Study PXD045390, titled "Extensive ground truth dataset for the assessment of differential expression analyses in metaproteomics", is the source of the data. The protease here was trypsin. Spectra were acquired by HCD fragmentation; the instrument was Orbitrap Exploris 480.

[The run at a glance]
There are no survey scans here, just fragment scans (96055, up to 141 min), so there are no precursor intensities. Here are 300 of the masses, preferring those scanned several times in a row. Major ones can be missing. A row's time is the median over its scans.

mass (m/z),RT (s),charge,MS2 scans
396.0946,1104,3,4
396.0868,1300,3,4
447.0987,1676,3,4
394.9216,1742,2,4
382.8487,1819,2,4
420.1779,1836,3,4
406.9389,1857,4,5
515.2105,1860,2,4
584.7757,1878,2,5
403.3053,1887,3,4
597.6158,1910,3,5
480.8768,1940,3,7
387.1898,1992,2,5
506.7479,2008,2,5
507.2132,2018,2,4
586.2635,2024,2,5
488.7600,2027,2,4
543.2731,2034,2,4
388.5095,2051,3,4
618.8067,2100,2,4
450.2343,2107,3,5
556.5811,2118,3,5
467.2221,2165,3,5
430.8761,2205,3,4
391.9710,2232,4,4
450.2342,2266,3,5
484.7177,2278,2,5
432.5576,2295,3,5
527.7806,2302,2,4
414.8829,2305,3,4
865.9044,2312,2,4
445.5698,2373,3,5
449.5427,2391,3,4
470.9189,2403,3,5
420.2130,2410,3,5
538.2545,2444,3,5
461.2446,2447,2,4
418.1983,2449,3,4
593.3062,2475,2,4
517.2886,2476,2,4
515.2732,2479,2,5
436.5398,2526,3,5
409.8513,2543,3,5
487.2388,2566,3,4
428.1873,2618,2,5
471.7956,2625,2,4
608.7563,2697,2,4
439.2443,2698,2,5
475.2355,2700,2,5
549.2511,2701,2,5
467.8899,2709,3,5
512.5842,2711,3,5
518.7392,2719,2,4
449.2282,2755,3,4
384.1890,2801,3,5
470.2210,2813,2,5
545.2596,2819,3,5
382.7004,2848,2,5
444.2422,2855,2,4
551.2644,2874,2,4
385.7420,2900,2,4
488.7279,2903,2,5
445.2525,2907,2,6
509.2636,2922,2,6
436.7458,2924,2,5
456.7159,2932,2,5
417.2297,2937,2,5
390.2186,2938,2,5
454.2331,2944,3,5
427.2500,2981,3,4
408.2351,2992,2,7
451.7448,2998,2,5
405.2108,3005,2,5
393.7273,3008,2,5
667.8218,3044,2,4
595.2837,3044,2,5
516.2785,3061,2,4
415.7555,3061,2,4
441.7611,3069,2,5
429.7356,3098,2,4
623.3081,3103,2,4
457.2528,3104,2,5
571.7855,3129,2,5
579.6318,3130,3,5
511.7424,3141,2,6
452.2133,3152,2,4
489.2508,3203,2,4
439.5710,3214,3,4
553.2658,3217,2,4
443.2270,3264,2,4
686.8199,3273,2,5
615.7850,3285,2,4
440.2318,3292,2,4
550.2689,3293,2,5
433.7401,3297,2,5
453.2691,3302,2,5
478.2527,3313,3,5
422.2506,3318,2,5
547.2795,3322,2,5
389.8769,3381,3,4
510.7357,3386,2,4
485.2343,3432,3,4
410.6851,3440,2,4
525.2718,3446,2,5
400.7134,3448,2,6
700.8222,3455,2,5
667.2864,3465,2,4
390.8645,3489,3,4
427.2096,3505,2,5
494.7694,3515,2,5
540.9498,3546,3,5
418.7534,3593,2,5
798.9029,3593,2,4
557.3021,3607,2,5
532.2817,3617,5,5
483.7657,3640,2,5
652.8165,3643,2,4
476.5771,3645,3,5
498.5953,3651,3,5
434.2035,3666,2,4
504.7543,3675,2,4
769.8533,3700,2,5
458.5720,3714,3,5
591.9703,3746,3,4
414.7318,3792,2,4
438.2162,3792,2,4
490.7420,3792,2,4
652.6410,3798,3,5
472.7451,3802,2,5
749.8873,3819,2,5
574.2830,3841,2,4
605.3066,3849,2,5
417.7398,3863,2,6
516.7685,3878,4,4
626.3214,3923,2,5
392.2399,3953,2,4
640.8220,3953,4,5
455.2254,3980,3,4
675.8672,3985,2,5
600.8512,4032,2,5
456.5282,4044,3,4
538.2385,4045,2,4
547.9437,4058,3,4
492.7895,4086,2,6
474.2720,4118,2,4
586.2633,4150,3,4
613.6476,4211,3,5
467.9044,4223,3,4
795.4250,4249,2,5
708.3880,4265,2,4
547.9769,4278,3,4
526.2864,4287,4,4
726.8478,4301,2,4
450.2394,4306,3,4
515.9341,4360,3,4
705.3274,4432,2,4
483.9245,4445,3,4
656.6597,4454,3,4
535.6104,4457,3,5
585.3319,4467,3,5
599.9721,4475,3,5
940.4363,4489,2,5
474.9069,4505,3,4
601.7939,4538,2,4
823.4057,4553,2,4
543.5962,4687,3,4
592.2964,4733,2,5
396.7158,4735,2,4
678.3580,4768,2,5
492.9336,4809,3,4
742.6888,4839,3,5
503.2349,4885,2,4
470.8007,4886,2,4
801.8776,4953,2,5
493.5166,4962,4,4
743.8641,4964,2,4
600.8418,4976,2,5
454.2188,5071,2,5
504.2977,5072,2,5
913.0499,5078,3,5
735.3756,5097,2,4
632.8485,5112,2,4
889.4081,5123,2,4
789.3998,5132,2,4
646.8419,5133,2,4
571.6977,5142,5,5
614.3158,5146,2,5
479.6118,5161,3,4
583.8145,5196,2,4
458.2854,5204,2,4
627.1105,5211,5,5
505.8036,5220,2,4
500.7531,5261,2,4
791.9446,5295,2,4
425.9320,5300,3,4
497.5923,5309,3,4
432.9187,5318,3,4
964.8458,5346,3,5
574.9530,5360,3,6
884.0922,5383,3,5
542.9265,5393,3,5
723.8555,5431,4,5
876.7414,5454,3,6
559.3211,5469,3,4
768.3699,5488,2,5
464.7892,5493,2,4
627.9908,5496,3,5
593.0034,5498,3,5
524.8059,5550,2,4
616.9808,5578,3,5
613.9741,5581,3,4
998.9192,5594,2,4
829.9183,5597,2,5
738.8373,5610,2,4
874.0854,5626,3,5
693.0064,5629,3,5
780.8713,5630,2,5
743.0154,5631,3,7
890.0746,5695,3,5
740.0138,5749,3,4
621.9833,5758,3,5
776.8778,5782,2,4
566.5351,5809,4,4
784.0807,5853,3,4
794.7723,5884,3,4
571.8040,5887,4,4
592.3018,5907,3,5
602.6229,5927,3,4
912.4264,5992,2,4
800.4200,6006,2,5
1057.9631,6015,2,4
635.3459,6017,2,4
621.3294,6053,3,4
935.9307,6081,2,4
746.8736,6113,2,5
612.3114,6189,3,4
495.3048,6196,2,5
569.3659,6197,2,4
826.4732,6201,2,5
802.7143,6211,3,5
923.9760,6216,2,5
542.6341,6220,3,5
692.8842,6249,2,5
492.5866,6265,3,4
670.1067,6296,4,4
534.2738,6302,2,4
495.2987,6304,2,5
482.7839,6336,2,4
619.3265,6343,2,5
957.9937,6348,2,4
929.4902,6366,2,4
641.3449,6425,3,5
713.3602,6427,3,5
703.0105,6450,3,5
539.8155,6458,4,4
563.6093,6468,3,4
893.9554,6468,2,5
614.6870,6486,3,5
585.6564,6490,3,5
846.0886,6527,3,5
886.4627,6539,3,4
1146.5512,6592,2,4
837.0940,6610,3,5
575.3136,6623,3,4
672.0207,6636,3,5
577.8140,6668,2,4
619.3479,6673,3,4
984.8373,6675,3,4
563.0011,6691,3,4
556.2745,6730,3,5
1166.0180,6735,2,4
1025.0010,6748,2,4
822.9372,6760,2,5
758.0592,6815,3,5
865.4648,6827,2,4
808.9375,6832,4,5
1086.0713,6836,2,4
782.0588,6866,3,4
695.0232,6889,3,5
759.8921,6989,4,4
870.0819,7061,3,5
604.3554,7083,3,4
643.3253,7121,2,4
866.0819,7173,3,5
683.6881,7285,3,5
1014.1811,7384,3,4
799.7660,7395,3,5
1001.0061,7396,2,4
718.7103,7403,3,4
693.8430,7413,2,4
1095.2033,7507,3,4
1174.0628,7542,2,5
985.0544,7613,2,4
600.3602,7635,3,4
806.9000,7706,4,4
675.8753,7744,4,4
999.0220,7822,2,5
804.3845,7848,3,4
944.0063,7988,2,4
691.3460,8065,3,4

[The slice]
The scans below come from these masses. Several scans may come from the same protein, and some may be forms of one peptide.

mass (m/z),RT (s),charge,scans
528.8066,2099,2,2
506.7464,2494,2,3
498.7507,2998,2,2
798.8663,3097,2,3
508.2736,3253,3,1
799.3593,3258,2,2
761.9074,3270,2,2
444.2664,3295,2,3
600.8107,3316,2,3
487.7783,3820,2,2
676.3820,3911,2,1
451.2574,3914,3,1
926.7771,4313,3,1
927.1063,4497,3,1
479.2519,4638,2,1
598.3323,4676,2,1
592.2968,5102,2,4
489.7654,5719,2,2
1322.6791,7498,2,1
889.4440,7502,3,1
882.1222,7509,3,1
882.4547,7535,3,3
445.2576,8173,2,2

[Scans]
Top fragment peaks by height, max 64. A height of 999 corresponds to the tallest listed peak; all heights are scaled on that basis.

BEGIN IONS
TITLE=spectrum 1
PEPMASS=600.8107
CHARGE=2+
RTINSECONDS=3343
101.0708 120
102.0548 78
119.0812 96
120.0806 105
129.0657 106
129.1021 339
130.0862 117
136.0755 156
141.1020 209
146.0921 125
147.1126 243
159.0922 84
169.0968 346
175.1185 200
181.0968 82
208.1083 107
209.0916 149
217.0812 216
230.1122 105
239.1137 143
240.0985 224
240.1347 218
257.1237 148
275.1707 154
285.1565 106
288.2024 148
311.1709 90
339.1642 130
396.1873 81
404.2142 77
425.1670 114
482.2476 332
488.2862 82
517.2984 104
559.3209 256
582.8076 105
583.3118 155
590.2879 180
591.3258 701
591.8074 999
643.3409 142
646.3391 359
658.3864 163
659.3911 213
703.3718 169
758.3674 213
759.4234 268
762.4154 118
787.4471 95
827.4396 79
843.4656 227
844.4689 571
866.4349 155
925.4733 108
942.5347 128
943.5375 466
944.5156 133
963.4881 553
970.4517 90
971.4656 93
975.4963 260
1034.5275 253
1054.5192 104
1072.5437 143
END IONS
Assignments:
591.8074  precursor-H2O++
646.3391  y6
129.1021  y1-H2O
759.4234  y7
975.4963  y9
147.1126  y1
275.1707  y3
209.0916  b2-NH3
1072.5437  y10
101.0708  a1
130.0862  y1-NH3
425.1670  b4-NH3
208.1083  b2-H2O
285.1565  a3
517.2984  y5
102.0548  Imm-E
404.2142  y4
Rank 1: QPSEIELEGAK - very high, 99%

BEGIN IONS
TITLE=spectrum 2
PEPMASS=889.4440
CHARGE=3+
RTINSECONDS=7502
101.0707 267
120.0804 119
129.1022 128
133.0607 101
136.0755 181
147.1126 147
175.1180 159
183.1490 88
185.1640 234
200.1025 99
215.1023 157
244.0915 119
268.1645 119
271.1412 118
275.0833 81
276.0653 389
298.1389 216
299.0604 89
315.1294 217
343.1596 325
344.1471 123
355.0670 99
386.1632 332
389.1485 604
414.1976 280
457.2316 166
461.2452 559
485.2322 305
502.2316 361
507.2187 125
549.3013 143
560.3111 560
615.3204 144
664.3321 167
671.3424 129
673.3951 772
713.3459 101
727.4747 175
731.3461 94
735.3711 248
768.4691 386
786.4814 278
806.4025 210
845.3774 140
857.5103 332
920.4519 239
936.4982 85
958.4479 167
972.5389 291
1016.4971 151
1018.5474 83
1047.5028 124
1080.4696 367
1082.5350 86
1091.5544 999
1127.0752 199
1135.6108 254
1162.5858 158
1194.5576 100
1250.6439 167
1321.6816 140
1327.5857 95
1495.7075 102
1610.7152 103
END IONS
Assignments:
1091.5544  y21++
673.3951  y7
560.3111  y6
461.2452  y5
768.4691  y8-H2O
386.1632  internal DQAA
857.5103  y9
343.1596  b3
485.2322  b5
972.5389  y10
414.1976  b4
786.4814  y8
101.0707  Imm-Q
1135.6108  y11
315.1294  internal DQA
1127.0752  y22++
136.0755  Imm-Y
1250.6439  y12
175.1180  y1
1162.5858  y23++
215.1023  b2
1321.6816  y13
244.0915  internal DQ
271.1412  internal QAA
200.1025  internal QA
1082.5350  y21-H2O++
Rank 1: VDQAAPIATVDELADYDAIIVGAGTR with a sodium ion in place of a proton (+21.982 Da); the site is not settled - high, 90%

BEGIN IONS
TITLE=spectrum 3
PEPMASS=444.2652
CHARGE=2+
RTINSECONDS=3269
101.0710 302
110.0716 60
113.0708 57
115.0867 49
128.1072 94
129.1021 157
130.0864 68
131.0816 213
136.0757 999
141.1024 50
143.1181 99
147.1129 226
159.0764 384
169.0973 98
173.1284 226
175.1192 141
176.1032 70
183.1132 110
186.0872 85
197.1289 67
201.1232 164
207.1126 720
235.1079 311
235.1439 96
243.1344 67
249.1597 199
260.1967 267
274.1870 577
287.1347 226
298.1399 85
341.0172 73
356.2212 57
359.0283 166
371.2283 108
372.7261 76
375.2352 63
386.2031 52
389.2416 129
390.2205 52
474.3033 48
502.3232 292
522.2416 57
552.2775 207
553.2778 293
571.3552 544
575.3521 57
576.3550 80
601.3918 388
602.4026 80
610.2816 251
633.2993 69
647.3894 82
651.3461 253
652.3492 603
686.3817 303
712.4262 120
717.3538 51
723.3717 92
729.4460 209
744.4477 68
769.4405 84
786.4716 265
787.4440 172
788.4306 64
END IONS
Assignments:
601.3918  y5
159.0764  b2
101.0710  Imm-Q
502.3232  y4
260.1967  y2
786.4716  y7
147.1129  y1
287.1347  b3
131.0816  a2
729.4460  y6
129.1021  y1-H2O
389.2416  y3
712.4262  y6-NH3
371.2283  y3-H2O
769.4405  y7-NH3
130.0864  y1-NH3
356.2212  y6-H2O++
386.2031  b4
Rank 1: TGQVIELK - very high, 99%
Apparently also in the isolation window: VTDPVSIR [z=2] - y1 175.1192, b2 201.1232, y3 375.2352, y4 474.3033, y5 571.3552, y6 686.3817

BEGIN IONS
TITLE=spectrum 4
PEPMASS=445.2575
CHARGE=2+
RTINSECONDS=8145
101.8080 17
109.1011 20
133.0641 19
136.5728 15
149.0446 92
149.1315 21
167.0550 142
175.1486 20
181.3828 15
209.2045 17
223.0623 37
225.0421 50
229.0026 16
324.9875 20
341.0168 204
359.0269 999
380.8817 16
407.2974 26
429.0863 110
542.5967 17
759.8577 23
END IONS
Assignments: no assignments
Rank 1: unidentified

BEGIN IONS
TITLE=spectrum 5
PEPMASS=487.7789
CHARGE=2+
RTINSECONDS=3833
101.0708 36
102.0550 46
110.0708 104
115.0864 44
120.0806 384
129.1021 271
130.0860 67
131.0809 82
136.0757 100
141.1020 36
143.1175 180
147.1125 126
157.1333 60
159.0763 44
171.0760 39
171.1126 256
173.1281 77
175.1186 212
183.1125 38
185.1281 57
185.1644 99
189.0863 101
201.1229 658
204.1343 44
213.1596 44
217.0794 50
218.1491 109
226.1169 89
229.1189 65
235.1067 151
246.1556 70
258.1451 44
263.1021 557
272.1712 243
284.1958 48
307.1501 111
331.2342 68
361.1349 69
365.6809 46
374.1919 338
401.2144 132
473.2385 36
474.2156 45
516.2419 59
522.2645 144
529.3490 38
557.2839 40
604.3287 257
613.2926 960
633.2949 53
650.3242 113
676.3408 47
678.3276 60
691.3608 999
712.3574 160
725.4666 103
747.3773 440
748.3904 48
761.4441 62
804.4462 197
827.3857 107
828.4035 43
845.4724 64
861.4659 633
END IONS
Assignments:
691.3608  y7
201.1229  y2-NH3
861.4659  y9
129.1021  y1-H2O
604.3287  y6
171.1126  b2
804.4462  y8
143.1175  a2
147.1125  y1
218.1491  y2
361.1349  internal SSAD
331.2342  y3
130.0860  y1-NH3
284.1958  b3
258.1451  internal GIS
Rank 1: LGISSADIAK - very high, 99%

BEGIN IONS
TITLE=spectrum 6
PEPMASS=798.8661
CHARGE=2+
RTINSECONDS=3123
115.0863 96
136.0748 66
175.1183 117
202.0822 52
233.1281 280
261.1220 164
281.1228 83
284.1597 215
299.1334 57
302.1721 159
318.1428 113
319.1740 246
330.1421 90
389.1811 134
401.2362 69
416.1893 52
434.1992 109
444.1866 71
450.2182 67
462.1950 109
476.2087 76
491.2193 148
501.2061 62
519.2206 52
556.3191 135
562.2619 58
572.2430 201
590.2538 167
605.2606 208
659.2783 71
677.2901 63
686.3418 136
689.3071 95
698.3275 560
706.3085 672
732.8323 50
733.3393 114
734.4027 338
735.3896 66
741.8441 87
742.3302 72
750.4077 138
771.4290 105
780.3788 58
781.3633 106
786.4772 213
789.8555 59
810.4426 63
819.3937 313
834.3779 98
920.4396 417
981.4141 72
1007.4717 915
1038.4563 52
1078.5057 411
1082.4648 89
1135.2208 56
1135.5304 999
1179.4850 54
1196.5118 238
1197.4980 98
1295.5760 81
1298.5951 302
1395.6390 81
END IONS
Assignments:
1135.5304  y12
1007.4717  y10
706.3085  y7
698.3275  y14++
920.4396  y9
1078.5057  y11
819.3937  y8
1298.5951  y13
233.1281  internal PY-CO
319.1740  y3
284.1597  internal STI-H2O
605.2606  y6
572.2430  b7-H2O
590.2538  b7
261.1220  internal PY
302.1721  internal STI
491.2193  y5
389.1811  internal PYGA
175.1183  y1
733.3393  y15-NH3++
318.1428  internal PYG
434.1992  y4
462.1950  b5
741.8441  y15++
281.1228  b4-H2O
1395.6390  y14
476.2087  internal PYGAS
659.2783  b8-H2O
444.1866  b5-H2O
136.0748  Imm-Y
677.2901  b8
501.2061  b6-H2O
789.8555  precursor-H2O++
562.2619  a7
299.1334  b4
519.2206  b6
202.0822  b3
416.1893  y4-H2O
732.8323  y15-H2O++
Rank 1: GGSPYGASTITNGDGSR - very high, 99%

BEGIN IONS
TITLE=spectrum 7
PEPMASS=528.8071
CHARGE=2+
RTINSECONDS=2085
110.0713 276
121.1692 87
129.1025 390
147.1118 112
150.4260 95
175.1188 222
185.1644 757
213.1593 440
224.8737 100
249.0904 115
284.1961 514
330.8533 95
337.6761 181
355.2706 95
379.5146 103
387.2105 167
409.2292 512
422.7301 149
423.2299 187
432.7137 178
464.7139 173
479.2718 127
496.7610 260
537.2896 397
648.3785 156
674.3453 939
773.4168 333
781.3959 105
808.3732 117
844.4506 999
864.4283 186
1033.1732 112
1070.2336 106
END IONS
Assignments:
844.4506  y7
674.3453  y5
185.1644  a2
284.1961  b3
409.2292  y3
213.1593  b2
537.2896  y4
773.4168  y6
110.0713  Imm-H
175.1188  y1
337.6761  y5++
387.2105  y6++
648.3785  b6
422.7301  y7++
479.2718  y8++
Rank 1: VIAVHQPHR - very high, 99%

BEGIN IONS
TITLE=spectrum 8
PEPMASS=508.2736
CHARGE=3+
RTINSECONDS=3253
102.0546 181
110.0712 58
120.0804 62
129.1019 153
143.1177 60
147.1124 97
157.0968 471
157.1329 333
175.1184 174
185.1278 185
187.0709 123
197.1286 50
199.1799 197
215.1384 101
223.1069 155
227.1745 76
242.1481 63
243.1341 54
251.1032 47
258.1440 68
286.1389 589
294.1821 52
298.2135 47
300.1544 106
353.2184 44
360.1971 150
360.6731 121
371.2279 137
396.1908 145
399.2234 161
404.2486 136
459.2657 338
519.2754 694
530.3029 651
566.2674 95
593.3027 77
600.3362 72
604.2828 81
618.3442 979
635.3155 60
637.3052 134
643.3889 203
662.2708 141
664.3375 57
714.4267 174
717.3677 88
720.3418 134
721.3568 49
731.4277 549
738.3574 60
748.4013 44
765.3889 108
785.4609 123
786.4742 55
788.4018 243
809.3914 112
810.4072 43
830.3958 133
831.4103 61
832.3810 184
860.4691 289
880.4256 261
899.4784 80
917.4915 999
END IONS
Assignments:
530.3029  y5
459.2657  y4
880.4256  b9
643.3889  y6
714.4267  y7
175.1184  y1
360.1971  y3
396.1908  b8-H2O++
637.3052  b6
720.3418  b7-H2O
785.4609  y8
360.6731  b7-H2O++
809.3914  b8
566.2674  b5
242.1481  internal AVA
738.3574  b7
110.0712  Imm-H
Rank 1: HNISNATAAIAVANR - very high, 99%

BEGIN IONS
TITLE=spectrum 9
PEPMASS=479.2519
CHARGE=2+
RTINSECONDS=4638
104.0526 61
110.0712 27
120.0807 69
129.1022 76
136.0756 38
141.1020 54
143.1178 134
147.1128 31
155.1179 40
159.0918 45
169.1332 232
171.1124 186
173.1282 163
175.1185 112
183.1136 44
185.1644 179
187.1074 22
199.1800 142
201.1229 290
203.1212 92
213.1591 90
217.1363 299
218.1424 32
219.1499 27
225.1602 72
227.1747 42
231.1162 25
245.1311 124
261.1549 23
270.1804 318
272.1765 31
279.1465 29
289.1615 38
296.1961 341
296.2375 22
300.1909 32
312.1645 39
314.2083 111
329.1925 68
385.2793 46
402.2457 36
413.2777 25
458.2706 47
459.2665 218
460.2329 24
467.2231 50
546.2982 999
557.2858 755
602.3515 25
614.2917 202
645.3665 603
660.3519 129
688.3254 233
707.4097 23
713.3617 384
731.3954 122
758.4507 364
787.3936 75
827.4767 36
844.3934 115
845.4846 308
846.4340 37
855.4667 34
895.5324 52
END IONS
Assignments:
557.2858  y5
270.1804  b3
688.3254  y6
171.1124  b2
143.1178  a2
175.1185  y1
787.3936  y7
329.1925  y3
104.0526  Imm-M
312.1645  y3-NH3
279.1465  y5++
460.2329  y4
Rank 1: GLVMPMPGR - very high, 99%
Apparently also in the isolation window: LSLVSGLGGR [z=2] - b2 201.1229, y3 289.1615, b3 314.2083, y4 402.2457, b4 413.2777, y5 459.2665, y6 546.2982, y7 645.3665, y8 758.4507, y9 845.4846

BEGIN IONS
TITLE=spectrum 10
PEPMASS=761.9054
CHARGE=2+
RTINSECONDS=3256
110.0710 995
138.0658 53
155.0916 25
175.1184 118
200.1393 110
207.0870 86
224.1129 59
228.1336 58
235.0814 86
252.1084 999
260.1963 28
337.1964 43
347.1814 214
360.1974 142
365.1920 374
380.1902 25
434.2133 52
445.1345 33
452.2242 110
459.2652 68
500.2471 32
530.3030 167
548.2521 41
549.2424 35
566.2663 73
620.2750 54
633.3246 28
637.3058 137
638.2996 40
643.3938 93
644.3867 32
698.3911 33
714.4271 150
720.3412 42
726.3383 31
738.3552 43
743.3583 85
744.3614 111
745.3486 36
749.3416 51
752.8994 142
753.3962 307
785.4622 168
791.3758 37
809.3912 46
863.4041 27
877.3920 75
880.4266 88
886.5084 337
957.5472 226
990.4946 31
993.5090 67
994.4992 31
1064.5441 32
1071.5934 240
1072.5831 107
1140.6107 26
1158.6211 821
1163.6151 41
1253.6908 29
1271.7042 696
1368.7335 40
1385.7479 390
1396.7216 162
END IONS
The same neutral mass as scan 8, in a different charge state and at about the same time. The peaks in common include scan 8's b9, y1, y3, y4, y5, y6, y7 and y8.
Assignments:
252.1084  b2
110.0710  Imm-H
1158.6211  y12
1271.7042  y13
1385.7479  y14
365.1920  b3
886.5084  y9
753.3962  precursor-NH3++
1071.5934  y11
957.5472  y10
347.1814  b3-H2O
785.4622  y8
530.3030  y5
714.4271  y7
360.1974  y3
752.8994  precursor-H2O++
637.3058  b6
175.1184  y1
452.2242  b4
200.1393  internal NI-CO
643.3938  y6
880.4266  b9
235.0814  b2-NH3
566.2663  b5
459.2652  y4
993.5090  b10
224.1129  a2
228.1336  internal NI
620.2750  b6-NH3
434.2133  b4-H2O
809.3912  b8
337.1964  a3
738.3552  b7
720.3412  b7-H2O
1163.6151  b12
548.2521  b5-H2O
791.3758  b8-H2O
549.2424  b5-NH3
1064.5441  b11
1253.6908  y13-H2O
863.4041  b9-NH3
1140.6107  y12-H2O
Rank 1: HNISNATAAIAVANR - very high, 99%

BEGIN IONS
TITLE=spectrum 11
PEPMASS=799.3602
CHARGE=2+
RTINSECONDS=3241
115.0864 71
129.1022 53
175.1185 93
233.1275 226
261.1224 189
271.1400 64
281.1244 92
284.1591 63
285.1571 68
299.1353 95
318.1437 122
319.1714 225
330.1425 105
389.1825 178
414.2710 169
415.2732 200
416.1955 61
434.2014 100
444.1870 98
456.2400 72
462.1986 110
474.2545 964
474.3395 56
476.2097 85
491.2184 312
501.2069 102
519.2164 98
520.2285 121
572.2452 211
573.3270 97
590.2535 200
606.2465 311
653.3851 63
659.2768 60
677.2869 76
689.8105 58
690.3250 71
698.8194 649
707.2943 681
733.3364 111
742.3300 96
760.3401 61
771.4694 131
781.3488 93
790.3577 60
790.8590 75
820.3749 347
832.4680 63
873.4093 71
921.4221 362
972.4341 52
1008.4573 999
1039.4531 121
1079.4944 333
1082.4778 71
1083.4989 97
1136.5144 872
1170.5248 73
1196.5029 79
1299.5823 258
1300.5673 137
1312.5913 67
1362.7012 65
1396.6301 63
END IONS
Against scan 6, the neutral mass is about 0.99 Da heavier. The peaks in common include that scan's b5, b6, b7, b8, y1, y3, y4 and y5. Shifted by that mass: scan 6's y6 to 606.2465, y7 to 707.2943, y8 to 820.3749, y9 to 921.4221, y10 to 1008.4573.
Assignments:
1008.4573  y10
1136.5144  y12
707.2943  y7
698.8194  y14++
921.4221  y9
820.3749  y8
1079.4944  y11
491.2184  y5
606.2465  y6
1299.5823  y13
233.1275  internal PY-CO
319.1714  y3
572.2452  b7-H2O
590.2535  b7
261.1224  internal PY
389.1825  internal PYGA
318.1437  internal PYG
733.3364  y15-H2O++
462.1986  b5
501.2069  b6-H2O
434.2014  y4
444.1870  b5-H2O
519.2164  b6
742.3300  y15++
299.1353  b4
175.1185  y1
281.1244  b4-H2O
476.2097  internal PYGAS
677.2869  b8
790.8590  precursor-H2O++ M+1
873.4093  b10-H2O
271.1400  a4
1396.6301  y14
790.3577  precursor-H2O++
659.2768  b8-H2O
689.8105  y14-H2O++
Rank 1: GGSPYGASTITN[Deamidated]GDGSR - very high, 99%

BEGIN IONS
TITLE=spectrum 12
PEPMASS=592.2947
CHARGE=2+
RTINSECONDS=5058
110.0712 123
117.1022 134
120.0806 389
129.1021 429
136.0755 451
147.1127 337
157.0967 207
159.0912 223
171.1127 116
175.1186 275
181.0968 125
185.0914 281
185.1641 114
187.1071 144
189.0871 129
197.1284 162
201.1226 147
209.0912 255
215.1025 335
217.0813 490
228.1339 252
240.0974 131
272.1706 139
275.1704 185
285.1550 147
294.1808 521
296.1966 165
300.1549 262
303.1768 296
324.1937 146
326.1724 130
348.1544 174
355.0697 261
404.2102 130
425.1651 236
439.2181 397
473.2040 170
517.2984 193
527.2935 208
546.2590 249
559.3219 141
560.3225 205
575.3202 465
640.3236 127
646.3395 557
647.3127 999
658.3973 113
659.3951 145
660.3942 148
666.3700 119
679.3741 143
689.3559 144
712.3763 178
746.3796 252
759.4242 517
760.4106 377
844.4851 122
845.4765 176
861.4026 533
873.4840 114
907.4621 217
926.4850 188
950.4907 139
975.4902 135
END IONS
Compared with scan 1, the neutral mass is about 17.03 Da lighter. The peaks in common include that scan's y1, y3, y4, y5, y6, y7 and y9.
Assignments:
646.3395  y6
759.4242  y7
129.1021  y1-H2O
147.1127  y1
209.0912  b2
425.1651  b4
517.2984  y5
275.1704  y3
201.1226  y2-NH3
975.4902  y9
404.2102  y4
181.0968  a2
Rank 1: [Gln->pyro-Glu]-QPSEIELEGAK - very high, 99%

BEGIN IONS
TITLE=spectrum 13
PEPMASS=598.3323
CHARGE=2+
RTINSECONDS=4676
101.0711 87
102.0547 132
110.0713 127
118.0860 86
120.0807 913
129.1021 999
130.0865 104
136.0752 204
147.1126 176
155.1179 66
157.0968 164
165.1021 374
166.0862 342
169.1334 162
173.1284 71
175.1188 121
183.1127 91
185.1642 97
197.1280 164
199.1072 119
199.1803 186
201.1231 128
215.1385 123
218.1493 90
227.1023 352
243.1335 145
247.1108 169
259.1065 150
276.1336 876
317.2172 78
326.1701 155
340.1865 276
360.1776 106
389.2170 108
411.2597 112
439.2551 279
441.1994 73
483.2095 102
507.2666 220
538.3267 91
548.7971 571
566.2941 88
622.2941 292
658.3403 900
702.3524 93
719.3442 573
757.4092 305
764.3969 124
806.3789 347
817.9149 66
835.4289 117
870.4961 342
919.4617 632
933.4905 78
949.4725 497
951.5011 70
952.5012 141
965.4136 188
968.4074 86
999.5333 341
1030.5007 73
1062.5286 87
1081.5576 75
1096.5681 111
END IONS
Assignments:
129.1021  y1-H2O
658.3403  y6
548.7971  y10++
870.4961  y8
999.5333  y9
757.4092  y7
439.2551  b4
340.1865  internal PEL
147.1126  y1
197.1280  b2
169.1334  a2
326.1701  b3
102.0547  Imm-E
201.1231  y2-NH3
411.2597  a4
130.0865  y1-NH3
538.3267  b5
218.1493  y2
317.2172  y3
441.1994  internal VPED
Rank 1: VPELVPEDVAK - very high, 99%
Apparently also in the isolation window: FQISPDGQFR [z=2] - y1 175.1188, b2 276.1336, b3 389.2170, y4 507.2666, y5 622.2941, y6 719.3442, y7 806.3789, y8 919.4617

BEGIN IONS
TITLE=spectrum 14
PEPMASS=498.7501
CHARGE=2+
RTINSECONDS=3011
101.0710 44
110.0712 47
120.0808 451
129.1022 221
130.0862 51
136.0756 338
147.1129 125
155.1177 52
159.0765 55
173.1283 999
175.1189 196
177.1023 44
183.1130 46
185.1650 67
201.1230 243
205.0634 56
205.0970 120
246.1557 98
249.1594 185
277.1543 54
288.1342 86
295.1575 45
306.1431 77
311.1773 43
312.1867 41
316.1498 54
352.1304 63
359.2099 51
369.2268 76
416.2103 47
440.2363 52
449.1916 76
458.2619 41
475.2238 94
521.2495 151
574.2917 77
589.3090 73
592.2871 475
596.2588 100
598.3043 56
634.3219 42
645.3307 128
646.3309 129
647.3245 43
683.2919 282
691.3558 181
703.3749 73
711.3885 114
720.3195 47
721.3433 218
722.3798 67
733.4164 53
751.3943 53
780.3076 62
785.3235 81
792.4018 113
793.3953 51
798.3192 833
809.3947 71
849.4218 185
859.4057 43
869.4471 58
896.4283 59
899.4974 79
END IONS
Assignments:
592.2871  y5
120.0808  Imm-F
175.1189  y1
849.4218  y8
691.3558  y6
521.2495  y4
205.0970  b2
792.4018  y7
288.1342  b3-H2O
306.1431  b3
416.2103  y8-H2O++
177.1023  a2
101.0710  Imm-Q
Rank 1: FGTVASQMR - very high, 99%
Apparently also in the isolation window: SLDSFNC[Carbamidomethyl]R [z=2] - b2 201.1230, b3 316.1498, y3 449.1916, y4 596.2588, y5 683.2919, y6 798.3192

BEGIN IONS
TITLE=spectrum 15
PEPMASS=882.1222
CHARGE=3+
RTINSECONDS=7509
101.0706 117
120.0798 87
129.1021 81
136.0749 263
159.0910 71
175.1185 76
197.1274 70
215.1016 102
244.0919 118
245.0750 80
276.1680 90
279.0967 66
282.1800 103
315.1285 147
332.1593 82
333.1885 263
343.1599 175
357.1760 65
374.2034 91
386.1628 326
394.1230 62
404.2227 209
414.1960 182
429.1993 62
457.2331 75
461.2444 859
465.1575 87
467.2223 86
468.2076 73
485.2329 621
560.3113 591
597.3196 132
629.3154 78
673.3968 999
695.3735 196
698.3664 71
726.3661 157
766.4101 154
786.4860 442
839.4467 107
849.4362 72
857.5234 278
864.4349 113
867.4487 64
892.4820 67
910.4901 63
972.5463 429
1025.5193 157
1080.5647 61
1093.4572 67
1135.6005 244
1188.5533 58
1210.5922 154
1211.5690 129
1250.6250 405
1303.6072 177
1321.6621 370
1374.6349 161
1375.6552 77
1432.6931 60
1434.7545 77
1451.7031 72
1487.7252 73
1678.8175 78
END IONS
Relative to scan 2, the neutral mass is about 21.97 Da lighter. Shared peaks include that scan's y6, y7, y8, y9, y10, y11, y12 and y13. Shifted by that mass, divided by the ion's charge: scan 2's y21++ to 1080.5647.
Assignments:
673.3968  y7
461.2444  y5
485.2329  b5
560.3113  y6
786.4860  y8
972.5463  y10
1250.6250  y12
1321.6621  y13
386.1628  internal DQAA
857.5234  y9
136.0749  Imm-Y
333.1885  y3
1135.6005  y11
404.2227  y4
695.3735  b7
414.1960  b4
343.1599  b3
1210.5922  b12
766.4101  b8
315.1285  internal DQA
597.3196  internal PIATVD
244.0919  internal DQ
101.0706  Imm-Q
282.1800  internal API
215.1016  b2
276.1680  y2
465.1575  internal ADYD
467.2223  b5-H2O
245.0750  internal DE
1678.8175  y16
1434.7545  y14
175.1185  y1
468.2076  b5-NH3
849.4362  b9-H2O
279.0967  internal DY
867.4487  b9
394.1230  internal DYD
429.1993  internal DELA
1080.5647  y21++
Rank 1: VDQAAPIATVDELADYDAIIVGAGTR - very high, 99%

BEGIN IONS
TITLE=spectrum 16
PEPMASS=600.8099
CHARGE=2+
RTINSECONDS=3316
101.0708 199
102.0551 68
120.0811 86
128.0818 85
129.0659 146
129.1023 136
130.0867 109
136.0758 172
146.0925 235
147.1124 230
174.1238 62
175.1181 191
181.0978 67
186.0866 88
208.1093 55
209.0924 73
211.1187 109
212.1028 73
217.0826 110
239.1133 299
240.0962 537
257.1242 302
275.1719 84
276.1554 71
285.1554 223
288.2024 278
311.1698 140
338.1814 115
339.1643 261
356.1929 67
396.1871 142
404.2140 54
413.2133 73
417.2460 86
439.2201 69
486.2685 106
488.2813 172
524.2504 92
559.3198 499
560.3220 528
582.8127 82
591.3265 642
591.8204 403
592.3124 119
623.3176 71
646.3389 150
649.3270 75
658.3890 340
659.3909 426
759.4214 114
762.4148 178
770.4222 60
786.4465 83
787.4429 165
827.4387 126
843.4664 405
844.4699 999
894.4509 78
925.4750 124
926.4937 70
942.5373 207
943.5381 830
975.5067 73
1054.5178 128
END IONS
Same precursor as scan 1 and at about the same time. The peaks in common include that scan's y1, y3, y4, y6, y7 and y9.
Assignments:
147.1124  y1
285.1554  a3
101.0708  a1
646.3389  y6
129.1023  y1-H2O
1054.5178  b10
759.4214  y7
130.0867  y1-NH3
275.1719  y3
209.0924  b2-NH3
975.5067  y9
102.0551  Imm-E
208.1093  b2-H2O
404.2140  y4
Rank 1: QPSEIELEGAK - high, 90%

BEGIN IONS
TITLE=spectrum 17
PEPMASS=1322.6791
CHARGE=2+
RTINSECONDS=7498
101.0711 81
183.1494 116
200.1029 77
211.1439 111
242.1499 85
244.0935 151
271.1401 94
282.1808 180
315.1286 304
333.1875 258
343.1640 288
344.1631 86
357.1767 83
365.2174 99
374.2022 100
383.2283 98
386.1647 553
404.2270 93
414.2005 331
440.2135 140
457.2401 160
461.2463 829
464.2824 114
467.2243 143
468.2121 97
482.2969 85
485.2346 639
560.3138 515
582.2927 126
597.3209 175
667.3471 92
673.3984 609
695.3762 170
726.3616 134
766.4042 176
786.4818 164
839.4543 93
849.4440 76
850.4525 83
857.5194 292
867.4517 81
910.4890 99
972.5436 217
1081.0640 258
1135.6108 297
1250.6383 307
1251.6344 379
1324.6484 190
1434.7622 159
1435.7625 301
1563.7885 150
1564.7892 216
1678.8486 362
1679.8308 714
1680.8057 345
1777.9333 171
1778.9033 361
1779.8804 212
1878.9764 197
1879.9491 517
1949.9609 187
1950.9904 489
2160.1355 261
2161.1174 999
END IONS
Same neutral mass as scan 15, at another charge and at about the same time. The peaks in common include that scan's y7, y8, y9, y10, y11, y12, y14 and y16.
Assignments:
461.2463  y5
485.2346  b5
673.3984  y7
386.1647  internal DQAA
560.3138  y6
1251.6344  y12 M+1
1678.8486  y16
414.2005  b4
1250.6383  y12
315.1286  internal DQA
1135.6108  y11
857.5194  y9
343.1640  b3
2160.1355  y21
333.1875  y3
972.5436  y10
1564.7892  y15 M+1
1878.9764  y18
1949.9609  y19
282.1808  internal API
766.4042  b8
597.3209  internal PIATVD
695.3762  b7
786.4818  y8
457.2401  a5
1434.7622  y14
244.0935  internal DQ
1563.7885  y15
467.2243  b5-H2O
582.2927  b6
183.1494  internal PI-CO
211.1439  internal PI
383.2283  internal PIAT
468.2121  b5-NH3
271.1401  internal QAA
404.2270  y4
482.2969  internal PIATV
850.4525  b9-H2O M+1
101.0711  Imm-Q
867.4517  b9
200.1029  internal QA
849.4440  b9-H2O
Rank 1: VDQAAPIATVDELADYDAIIVGAGTR - very high, 99%

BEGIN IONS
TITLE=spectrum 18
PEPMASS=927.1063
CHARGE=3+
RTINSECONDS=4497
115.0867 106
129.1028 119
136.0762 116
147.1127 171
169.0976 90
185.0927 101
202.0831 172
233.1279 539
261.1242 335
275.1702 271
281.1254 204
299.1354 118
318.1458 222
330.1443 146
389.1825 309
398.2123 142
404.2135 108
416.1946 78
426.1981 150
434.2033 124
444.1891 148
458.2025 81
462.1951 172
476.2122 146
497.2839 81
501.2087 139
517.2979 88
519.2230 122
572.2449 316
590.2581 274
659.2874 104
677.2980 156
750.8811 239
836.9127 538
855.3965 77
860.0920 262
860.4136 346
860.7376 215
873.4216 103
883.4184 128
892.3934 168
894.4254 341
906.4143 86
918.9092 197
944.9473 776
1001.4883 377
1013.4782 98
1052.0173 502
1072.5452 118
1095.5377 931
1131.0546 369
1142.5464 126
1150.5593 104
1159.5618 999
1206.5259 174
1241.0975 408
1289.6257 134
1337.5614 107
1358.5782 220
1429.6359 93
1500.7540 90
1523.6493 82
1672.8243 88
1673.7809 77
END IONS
Relative to scan 11, this peptide measures about 1181.59 Da heavier. Shared peaks include that scan's b4, b5, b6, b7 and b8. Moved by the same mass, divided by the ion's charge: scan 11's y3 to 1500.7540 (y14 here), y5 to 1672.8243 (y16 here), y14++ to 1289.6257 (y25++ here).
Assignments:
1159.5618  y23++
1095.5377  y21++
944.9473  y18++
233.1279  internal PY-CO
836.9127  y16++
1052.0173  y20++
1241.0975  y24++
1001.4883  y19++
1131.0546  y22++
894.4254  y17++
261.1242  internal PY
572.2449  b7-H2O
389.1825  internal PYGA
590.2581  b7
275.1702  y3
750.8811  y14++
318.1458  internal PYG
281.1254  b4-H2O
202.0831  b3
462.1951  b5
147.1127  y1
677.2980  b8
444.1891  b5-H2O
476.2122  internal PYGAS
501.2087  b6-H2O
1289.6257  y25++
434.2033  a5
519.2230  b6
129.1028  y1-H2O
1072.5452  y10
299.1354  b4
136.0762  Imm-Y
404.2135  y4
659.2874  b8-H2O
1150.5593  y23-H2O++
873.4216  b10-H2O
185.0927  internal SP
1500.7540  y14
1672.8243  y16
517.2979  y5
Rank 1: GGSPYGASTITN[Deamidated]GDGSRQPSEIELEGAK - very high, 99%

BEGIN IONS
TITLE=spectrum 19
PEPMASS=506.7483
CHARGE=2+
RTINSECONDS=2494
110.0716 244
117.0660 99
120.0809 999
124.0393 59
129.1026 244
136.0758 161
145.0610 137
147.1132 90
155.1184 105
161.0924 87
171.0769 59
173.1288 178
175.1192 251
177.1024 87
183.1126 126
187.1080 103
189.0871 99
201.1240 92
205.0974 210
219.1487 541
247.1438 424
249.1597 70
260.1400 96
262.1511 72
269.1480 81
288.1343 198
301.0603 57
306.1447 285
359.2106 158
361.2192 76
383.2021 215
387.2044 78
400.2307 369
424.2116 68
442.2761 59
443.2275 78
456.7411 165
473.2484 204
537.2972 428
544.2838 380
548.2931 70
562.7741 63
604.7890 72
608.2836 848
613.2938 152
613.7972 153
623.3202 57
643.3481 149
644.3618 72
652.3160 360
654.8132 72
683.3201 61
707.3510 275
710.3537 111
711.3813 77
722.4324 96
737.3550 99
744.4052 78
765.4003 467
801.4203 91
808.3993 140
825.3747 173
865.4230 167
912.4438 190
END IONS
Relative to scan 14, the neutral mass is about 16.00 Da heavier. Shared peaks include that scan's b2, b3 and y1. Moved by the same mass: that scan's y5 to 608.2836, y6 to 707.3510, y7 to 808.3993, y8 to 865.4230.
Assignments:
120.0809  Imm-F
608.2836  y5
544.2838  y5-CH4SO
306.1447  b3
707.3510  y6
175.1192  y1
205.0974  b2
473.2484  y4-CH4SO
288.1343  b3-H2O
865.4230  y8
808.3993  y7
801.4203  y8-CH4SO
177.1024  a2
744.4052  y7-CH4SO
387.2044  b4-H2O
424.2116  y8-H2O++
Rank 1: FGTVASQM[Oxidation]R - very high, 99%

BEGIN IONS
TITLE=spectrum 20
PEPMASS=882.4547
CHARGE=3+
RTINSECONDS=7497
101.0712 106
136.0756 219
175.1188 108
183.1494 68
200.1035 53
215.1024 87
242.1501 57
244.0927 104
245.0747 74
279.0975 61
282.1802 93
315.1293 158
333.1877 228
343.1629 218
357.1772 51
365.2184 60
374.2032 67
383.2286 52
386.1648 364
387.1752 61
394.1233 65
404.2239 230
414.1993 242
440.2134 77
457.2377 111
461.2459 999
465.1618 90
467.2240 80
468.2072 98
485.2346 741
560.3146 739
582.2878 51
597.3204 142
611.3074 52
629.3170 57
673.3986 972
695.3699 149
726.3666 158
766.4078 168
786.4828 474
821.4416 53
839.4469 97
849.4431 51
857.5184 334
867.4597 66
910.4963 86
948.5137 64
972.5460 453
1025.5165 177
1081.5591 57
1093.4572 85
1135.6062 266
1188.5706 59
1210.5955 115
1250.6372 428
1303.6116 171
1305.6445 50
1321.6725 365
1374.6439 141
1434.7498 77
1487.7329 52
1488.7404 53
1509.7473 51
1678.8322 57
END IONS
Assignments:
461.2459  y5
673.3986  y7
485.2346  b5
560.3146  y6
786.4828  y8
972.5460  y10
1250.6372  y12
1321.6725  y13
386.1648  internal DQAA
857.5184  y9
1135.6062  y11
414.1993  b4
404.2239  y4
333.1877  y3
136.0756  Imm-Y
343.1629  b3
766.4078  b8
315.1293  internal DQA
695.3699  b7
597.3204  internal PIATVD
1210.5955  b12
457.2377  a5
175.1188  y1
101.0712  Imm-Q
244.0927  internal DQ
468.2072  b5-NH3
282.1802  internal API
465.1618  internal ADYD
215.1024  b2
467.2240  b5-H2O
1434.7498  y14
245.0747  internal DE
867.4597  b9
394.1233  internal DYD
948.5137  b10-H2O
279.0975  internal DY
1678.8322  y16
1081.5591  b11
200.1035  internal QA
383.2286  internal PIAT
849.4431  b9-H2O
582.2878  b6
1509.7473  b15
Rank 1: VDQAAPIATVDELADYDAIIVGAGTR with an M+1 precursor - very high, 99%

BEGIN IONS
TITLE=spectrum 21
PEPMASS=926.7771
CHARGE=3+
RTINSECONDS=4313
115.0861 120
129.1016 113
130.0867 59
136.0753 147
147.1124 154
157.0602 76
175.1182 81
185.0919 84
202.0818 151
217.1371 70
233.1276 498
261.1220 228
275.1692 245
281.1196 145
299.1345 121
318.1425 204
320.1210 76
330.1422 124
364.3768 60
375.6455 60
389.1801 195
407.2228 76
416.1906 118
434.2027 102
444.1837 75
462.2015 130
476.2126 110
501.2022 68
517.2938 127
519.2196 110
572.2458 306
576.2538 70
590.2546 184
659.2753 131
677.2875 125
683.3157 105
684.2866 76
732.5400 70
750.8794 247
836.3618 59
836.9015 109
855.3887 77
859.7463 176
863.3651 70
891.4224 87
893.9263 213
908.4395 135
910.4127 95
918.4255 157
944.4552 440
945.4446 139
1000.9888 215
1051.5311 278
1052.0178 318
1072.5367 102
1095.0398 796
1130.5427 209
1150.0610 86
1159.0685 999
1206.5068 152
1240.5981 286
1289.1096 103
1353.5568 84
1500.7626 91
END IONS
Against scan 18, this peptide measures about 0.99 Da lighter. Recurring here: scan 18's b8, y1, y3, y5, y10, y14, y14++ and y16++. Moved by the same mass, divided by the ion's charge: that scan's y17++ to 893.9263, y18++ to 944.4552, y19++ to 1000.9888, y20++ to 1051.5311, y21++ to 1095.0398.
Assignments:
1159.0685  y23++
1095.0398  y21++
233.1276  internal PY-CO
944.4552  y18++
572.2458  b7-H2O
1240.5981  y24++
1051.5311  y20++
750.8794  y14++
275.1692  y3
261.1220  internal PY
1000.9888  y19++
893.9263  y17++
1130.5427  y22++
318.1425  internal PYG
389.1801  internal PYGA
590.2546  b7
859.7463  y25+++
147.1124  y1
202.0818  b3
136.0753  Imm-Y
281.1196  b4-H2O
659.2753  b8-H2O
462.2015  b5
517.2938  y5
677.2875  b8
299.1345  b4
416.1906  internal DGSR
129.1016  y1-H2O
476.2126  internal PYGAS
519.2196  b6
836.9015  y16++
1289.1096  y25++
1072.5367  y10
434.2027  a5
1500.7626  y14
891.4224  b10
1150.0610  y23-H2O++
185.0919  internal SP
444.1837  b5-H2O
501.2022  b6-H2O
130.0867  y1-NH3
Rank 1: GGSPYGASTITNGDGSRQPSEIELEGAK - very high, 99%

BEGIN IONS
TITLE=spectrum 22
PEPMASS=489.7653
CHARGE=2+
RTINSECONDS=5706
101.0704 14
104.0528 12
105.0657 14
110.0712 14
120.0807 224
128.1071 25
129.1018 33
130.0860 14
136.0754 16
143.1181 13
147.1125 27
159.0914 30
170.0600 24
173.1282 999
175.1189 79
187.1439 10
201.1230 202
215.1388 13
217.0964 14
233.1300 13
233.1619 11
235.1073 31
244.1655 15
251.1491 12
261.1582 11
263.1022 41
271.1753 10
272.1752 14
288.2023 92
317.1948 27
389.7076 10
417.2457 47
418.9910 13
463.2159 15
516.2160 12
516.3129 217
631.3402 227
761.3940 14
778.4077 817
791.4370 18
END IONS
Assignments:
173.1282  a2
778.4077  y6
631.3402  y5
120.0807  Imm-F
516.3129  y4
201.1230  b2
288.2023  y2
175.1189  y1
417.2457  y3
263.1022  internal FD
235.1073  internal FD-CO
463.2159  b4
261.1582  internal IF
389.7076  y6++
271.1753  y2-NH3
Rank 1: SIFDVEIR - high, 95%

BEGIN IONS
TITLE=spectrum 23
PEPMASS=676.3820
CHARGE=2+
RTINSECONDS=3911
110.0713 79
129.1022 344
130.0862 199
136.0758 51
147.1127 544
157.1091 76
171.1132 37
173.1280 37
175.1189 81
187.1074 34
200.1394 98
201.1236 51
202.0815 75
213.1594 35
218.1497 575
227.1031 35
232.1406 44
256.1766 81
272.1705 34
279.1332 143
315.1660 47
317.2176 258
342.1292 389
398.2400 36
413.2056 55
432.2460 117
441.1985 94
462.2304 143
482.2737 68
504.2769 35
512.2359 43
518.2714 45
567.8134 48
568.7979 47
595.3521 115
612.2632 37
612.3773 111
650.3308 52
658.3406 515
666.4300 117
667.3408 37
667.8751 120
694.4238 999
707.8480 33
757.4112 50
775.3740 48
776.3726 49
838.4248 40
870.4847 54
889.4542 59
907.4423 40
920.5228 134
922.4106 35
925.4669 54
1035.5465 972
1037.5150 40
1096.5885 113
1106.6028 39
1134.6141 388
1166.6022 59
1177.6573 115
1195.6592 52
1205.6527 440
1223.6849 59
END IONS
Compared with scan 13, this peptide measures about 156.10 Da heavier. The peaks in common include that scan's y1, y2, y3, y6, y7 and y8. Shifted by that mass: scan 13's b3 to 482.2737 (b4 here), b4 to 595.3521 (b5 here), b5 to 694.4238 (b6 here).
Assignments:
694.4238  b6
1035.5465  b9
218.1497  y2
147.1127  y1
658.3406  y6
1205.6527  b11
342.1292  internal PED
1134.6141  b10
129.1022  y1-H2O
317.2176  y3
130.0862  y1-NH3
920.5228  b8
667.8751  precursor-NH3++
432.2460  y4
666.4300  a6
1177.6573  y11-H2O
595.3521  b5
1096.5885  y10
200.1394  y2-H2O
441.1985  internal VPED
256.1766  b2
482.2737  b4
870.4847  y8
1195.6592  y11
201.1236  y2-NH3
757.4112  y7
567.8134  b10++
518.2714  b9++
512.2359  internal PEDVA
171.1132  internal VA
213.1594  internal LV
227.1031  internal PE
Rank 1: RVPELVPEDVAK - very high, 99%

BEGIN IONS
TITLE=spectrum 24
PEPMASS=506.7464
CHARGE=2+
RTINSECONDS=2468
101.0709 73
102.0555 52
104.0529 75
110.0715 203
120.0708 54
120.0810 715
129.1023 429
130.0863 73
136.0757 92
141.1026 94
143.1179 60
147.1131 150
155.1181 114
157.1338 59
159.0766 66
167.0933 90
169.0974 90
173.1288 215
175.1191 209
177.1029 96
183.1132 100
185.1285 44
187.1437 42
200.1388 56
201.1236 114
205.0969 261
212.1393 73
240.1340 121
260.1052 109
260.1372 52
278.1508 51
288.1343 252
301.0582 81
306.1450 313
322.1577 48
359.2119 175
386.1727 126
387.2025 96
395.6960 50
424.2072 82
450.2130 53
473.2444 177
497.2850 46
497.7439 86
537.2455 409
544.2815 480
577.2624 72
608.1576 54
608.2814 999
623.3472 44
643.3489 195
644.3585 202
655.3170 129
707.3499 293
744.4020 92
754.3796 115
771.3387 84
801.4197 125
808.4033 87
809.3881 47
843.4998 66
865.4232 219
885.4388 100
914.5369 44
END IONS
The same precursor as scan 19 and at about the same time. The peaks in common include scan 19's b2, b3, y1, y5, y6, y7 and y8.
Assignments:
608.2814  y5
120.0810  Imm-F
544.2815  y5-CH4SO
537.2455  y4
306.1450  b3
707.3499  y6
205.0969  b2
288.1343  b3-H2O
865.4232  y8
173.1288  internal TV-CO
175.1191  y1
643.3489  y6-CH4SO
473.2444  y4-CH4SO
801.4197  y8-CH4SO
201.1236  internal TV
183.1132  internal TV-H2O
177.1029  a2
387.2025  b4-H2O
744.4020  y7-CH4SO
808.4033  y7
497.7439  precursor-H2O++
424.2072  y8-H2O++
104.0529  Imm-M
101.0709  Imm-Q
159.0766  internal GT
450.2130  y3
278.1508  a3
395.6960  y7-H2O++
322.1577  y2
Rank 1: FGTVASQM[Oxidation]R - very high, 99%

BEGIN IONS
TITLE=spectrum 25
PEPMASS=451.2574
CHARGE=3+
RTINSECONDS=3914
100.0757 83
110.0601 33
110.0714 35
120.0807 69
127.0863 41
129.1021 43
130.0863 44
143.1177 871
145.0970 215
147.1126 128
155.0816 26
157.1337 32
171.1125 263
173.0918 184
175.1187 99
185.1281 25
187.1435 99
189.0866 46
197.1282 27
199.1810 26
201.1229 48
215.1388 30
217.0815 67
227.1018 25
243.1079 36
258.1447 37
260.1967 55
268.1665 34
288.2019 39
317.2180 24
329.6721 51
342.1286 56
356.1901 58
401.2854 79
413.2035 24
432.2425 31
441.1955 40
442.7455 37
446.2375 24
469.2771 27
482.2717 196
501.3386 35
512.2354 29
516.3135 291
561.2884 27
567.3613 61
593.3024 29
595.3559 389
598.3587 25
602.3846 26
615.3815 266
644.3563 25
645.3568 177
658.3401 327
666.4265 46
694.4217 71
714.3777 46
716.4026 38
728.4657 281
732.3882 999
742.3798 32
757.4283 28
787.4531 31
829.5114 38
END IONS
Same neutral mass as scan 23, at another charge and at about the same time. Shared peaks include scan 23's b4, b5, b6, y1, y3, y4 and y6.
Assignments:
595.3559  b5
658.3401  y6
482.2717  b4
147.1126  y1
694.4217  b6
120.0807  b2-NH3++
567.3613  a5
342.1286  internal PED
329.6721  y6++
201.1229  y2-NH3
666.4265  a6
130.0863  y1-NH3
129.1021  y1-H2O
441.1955  internal VPED
432.2425  y4
512.2354  internal PEDVA
561.2884  y5
317.2180  y3
Rank 1: RVPELVPEDVAK - very high, 99%
Apparently also in the isolation window: GLSEDIIR [z=2] - b2 171.1125, y1 175.1187, b3 258.1447, y2 288.2019, y3 401.2854, y4 516.3135, y5 645.3568, y6 732.3882

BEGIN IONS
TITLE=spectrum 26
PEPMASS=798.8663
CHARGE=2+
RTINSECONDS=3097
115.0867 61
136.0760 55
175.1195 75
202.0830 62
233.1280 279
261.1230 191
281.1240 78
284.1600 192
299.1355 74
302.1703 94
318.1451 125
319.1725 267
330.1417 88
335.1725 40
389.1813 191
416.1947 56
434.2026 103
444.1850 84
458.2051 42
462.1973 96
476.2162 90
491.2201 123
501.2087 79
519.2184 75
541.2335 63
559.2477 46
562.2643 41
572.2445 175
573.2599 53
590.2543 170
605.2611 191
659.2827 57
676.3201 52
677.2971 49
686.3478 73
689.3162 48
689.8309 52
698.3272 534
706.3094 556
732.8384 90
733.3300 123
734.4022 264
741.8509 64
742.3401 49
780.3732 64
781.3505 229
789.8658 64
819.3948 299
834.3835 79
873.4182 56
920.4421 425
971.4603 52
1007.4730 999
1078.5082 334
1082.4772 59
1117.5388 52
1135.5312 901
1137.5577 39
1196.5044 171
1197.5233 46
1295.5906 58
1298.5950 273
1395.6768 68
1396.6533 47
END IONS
Same precursor as scan 6 and at about the same time. The peaks in common include that scan's y8, y9, y10, y11, y12, y13, y14++ and y15++.
Assignments:
1007.4730  y10
1135.5312  y12
706.3094  y7
698.3272  y14++
920.4421  y9
1078.5082  y11
819.3948  y8
233.1280  internal PY-CO
1298.5950  y13
319.1725  y3
284.1600  internal STI-H2O
605.2611  y6
261.1230  internal PY
389.1813  internal PYGA
572.2445  b7-H2O
590.2543  b7
318.1451  internal PYG
733.3300  y15-NH3++
491.2201  y5
434.2026  y4
462.1973  b5
302.1703  internal STI
476.2162  internal PYGAS
732.8384  y15-H2O++
444.1850  b5-H2O
501.2087  b6-H2O
281.1240  b4-H2O
519.2184  b6
175.1195  y1
299.1355  b4
789.8658  precursor-H2O++
741.8509  y15++
202.0830  b3
659.2827  b8-H2O
873.4182  b10-H2O
136.0760  Imm-Y
689.3162  y14-H2O++
562.2643  a7
Rank 1: GGSPYGASTITNGDGSR - very high, 99%

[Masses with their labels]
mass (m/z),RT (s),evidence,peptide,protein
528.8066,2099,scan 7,VIAVHQPHR,murC
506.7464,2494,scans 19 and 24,FGTVASQM[Oxidation]R,RL1951
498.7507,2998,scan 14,FGTVASQMR,RL1951
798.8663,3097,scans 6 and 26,GGSPYGASTITNGDGSR,RL1951
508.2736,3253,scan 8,HNISNATAAIAVANR,murC
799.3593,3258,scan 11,GGSPYGASTITN[Deamidated]GDGSR,RL1951
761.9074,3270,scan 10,HNISNATAAIAVANR,murC
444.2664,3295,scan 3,TGQVIELK,murC
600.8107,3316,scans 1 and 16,QPSEIELEGAK,RL1951
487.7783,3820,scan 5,LGISSADIAK,murC
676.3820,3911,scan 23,RVPELVPEDVAK,RL1951
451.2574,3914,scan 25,RVPELVPEDVAK,RL1951
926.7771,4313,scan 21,GGSPYGASTITNGDGSRQPSEIELEGAK,RL1951
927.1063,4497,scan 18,GGSPYGASTITN[Deamidated]GDGSRQPSEIELEGAK,RL1951
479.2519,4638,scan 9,GLVMPMPGR,murC
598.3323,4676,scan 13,VPELVPEDVAK,RL1951
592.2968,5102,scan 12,[Gln->pyro-Glu]-QPSEIELEGAK,RL1951
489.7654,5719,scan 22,SIFDVEIR,murC
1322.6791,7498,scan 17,VDQAAPIATVDELADYDAIIVGAGTR,RL1951
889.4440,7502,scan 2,VDQAAPIATVDELADYDAIIVGAGTR with a sodium ion in place of a proton (+21.982 Da); the site is not settled,RL1951
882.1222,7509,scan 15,VDQAAPIATVDELADYDAIIVGAGTR,RL1951
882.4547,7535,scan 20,VDQAAPIATVDELADYDAIIVGAGTR with an M+1 precursor,RL1951
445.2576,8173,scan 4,unlabelled,-

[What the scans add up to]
- Scans 1, 2, 6, 11, 12, 13, 14, 15, 16, 17, 18, 19, 20, 21, 23, 24, 25 and 26: 7 peptides of NAD(P)H dehydrogenase (quinone) (RL1951, Q1MHW6, Rhizobium johnstonii). These scans cover residues 37-48, 54-88 and 157-184 of its 198 residues.
- Scans 3, 5, 7, 8, 9, 10 and 22: 6 peptides of UDP-N-acetylmuramate--L-alanine ligase (murC, Q1ME34, Rhizobium johnstonii). These scans cover residues 258-265, 269-310 and 359-367 of its 471 residues.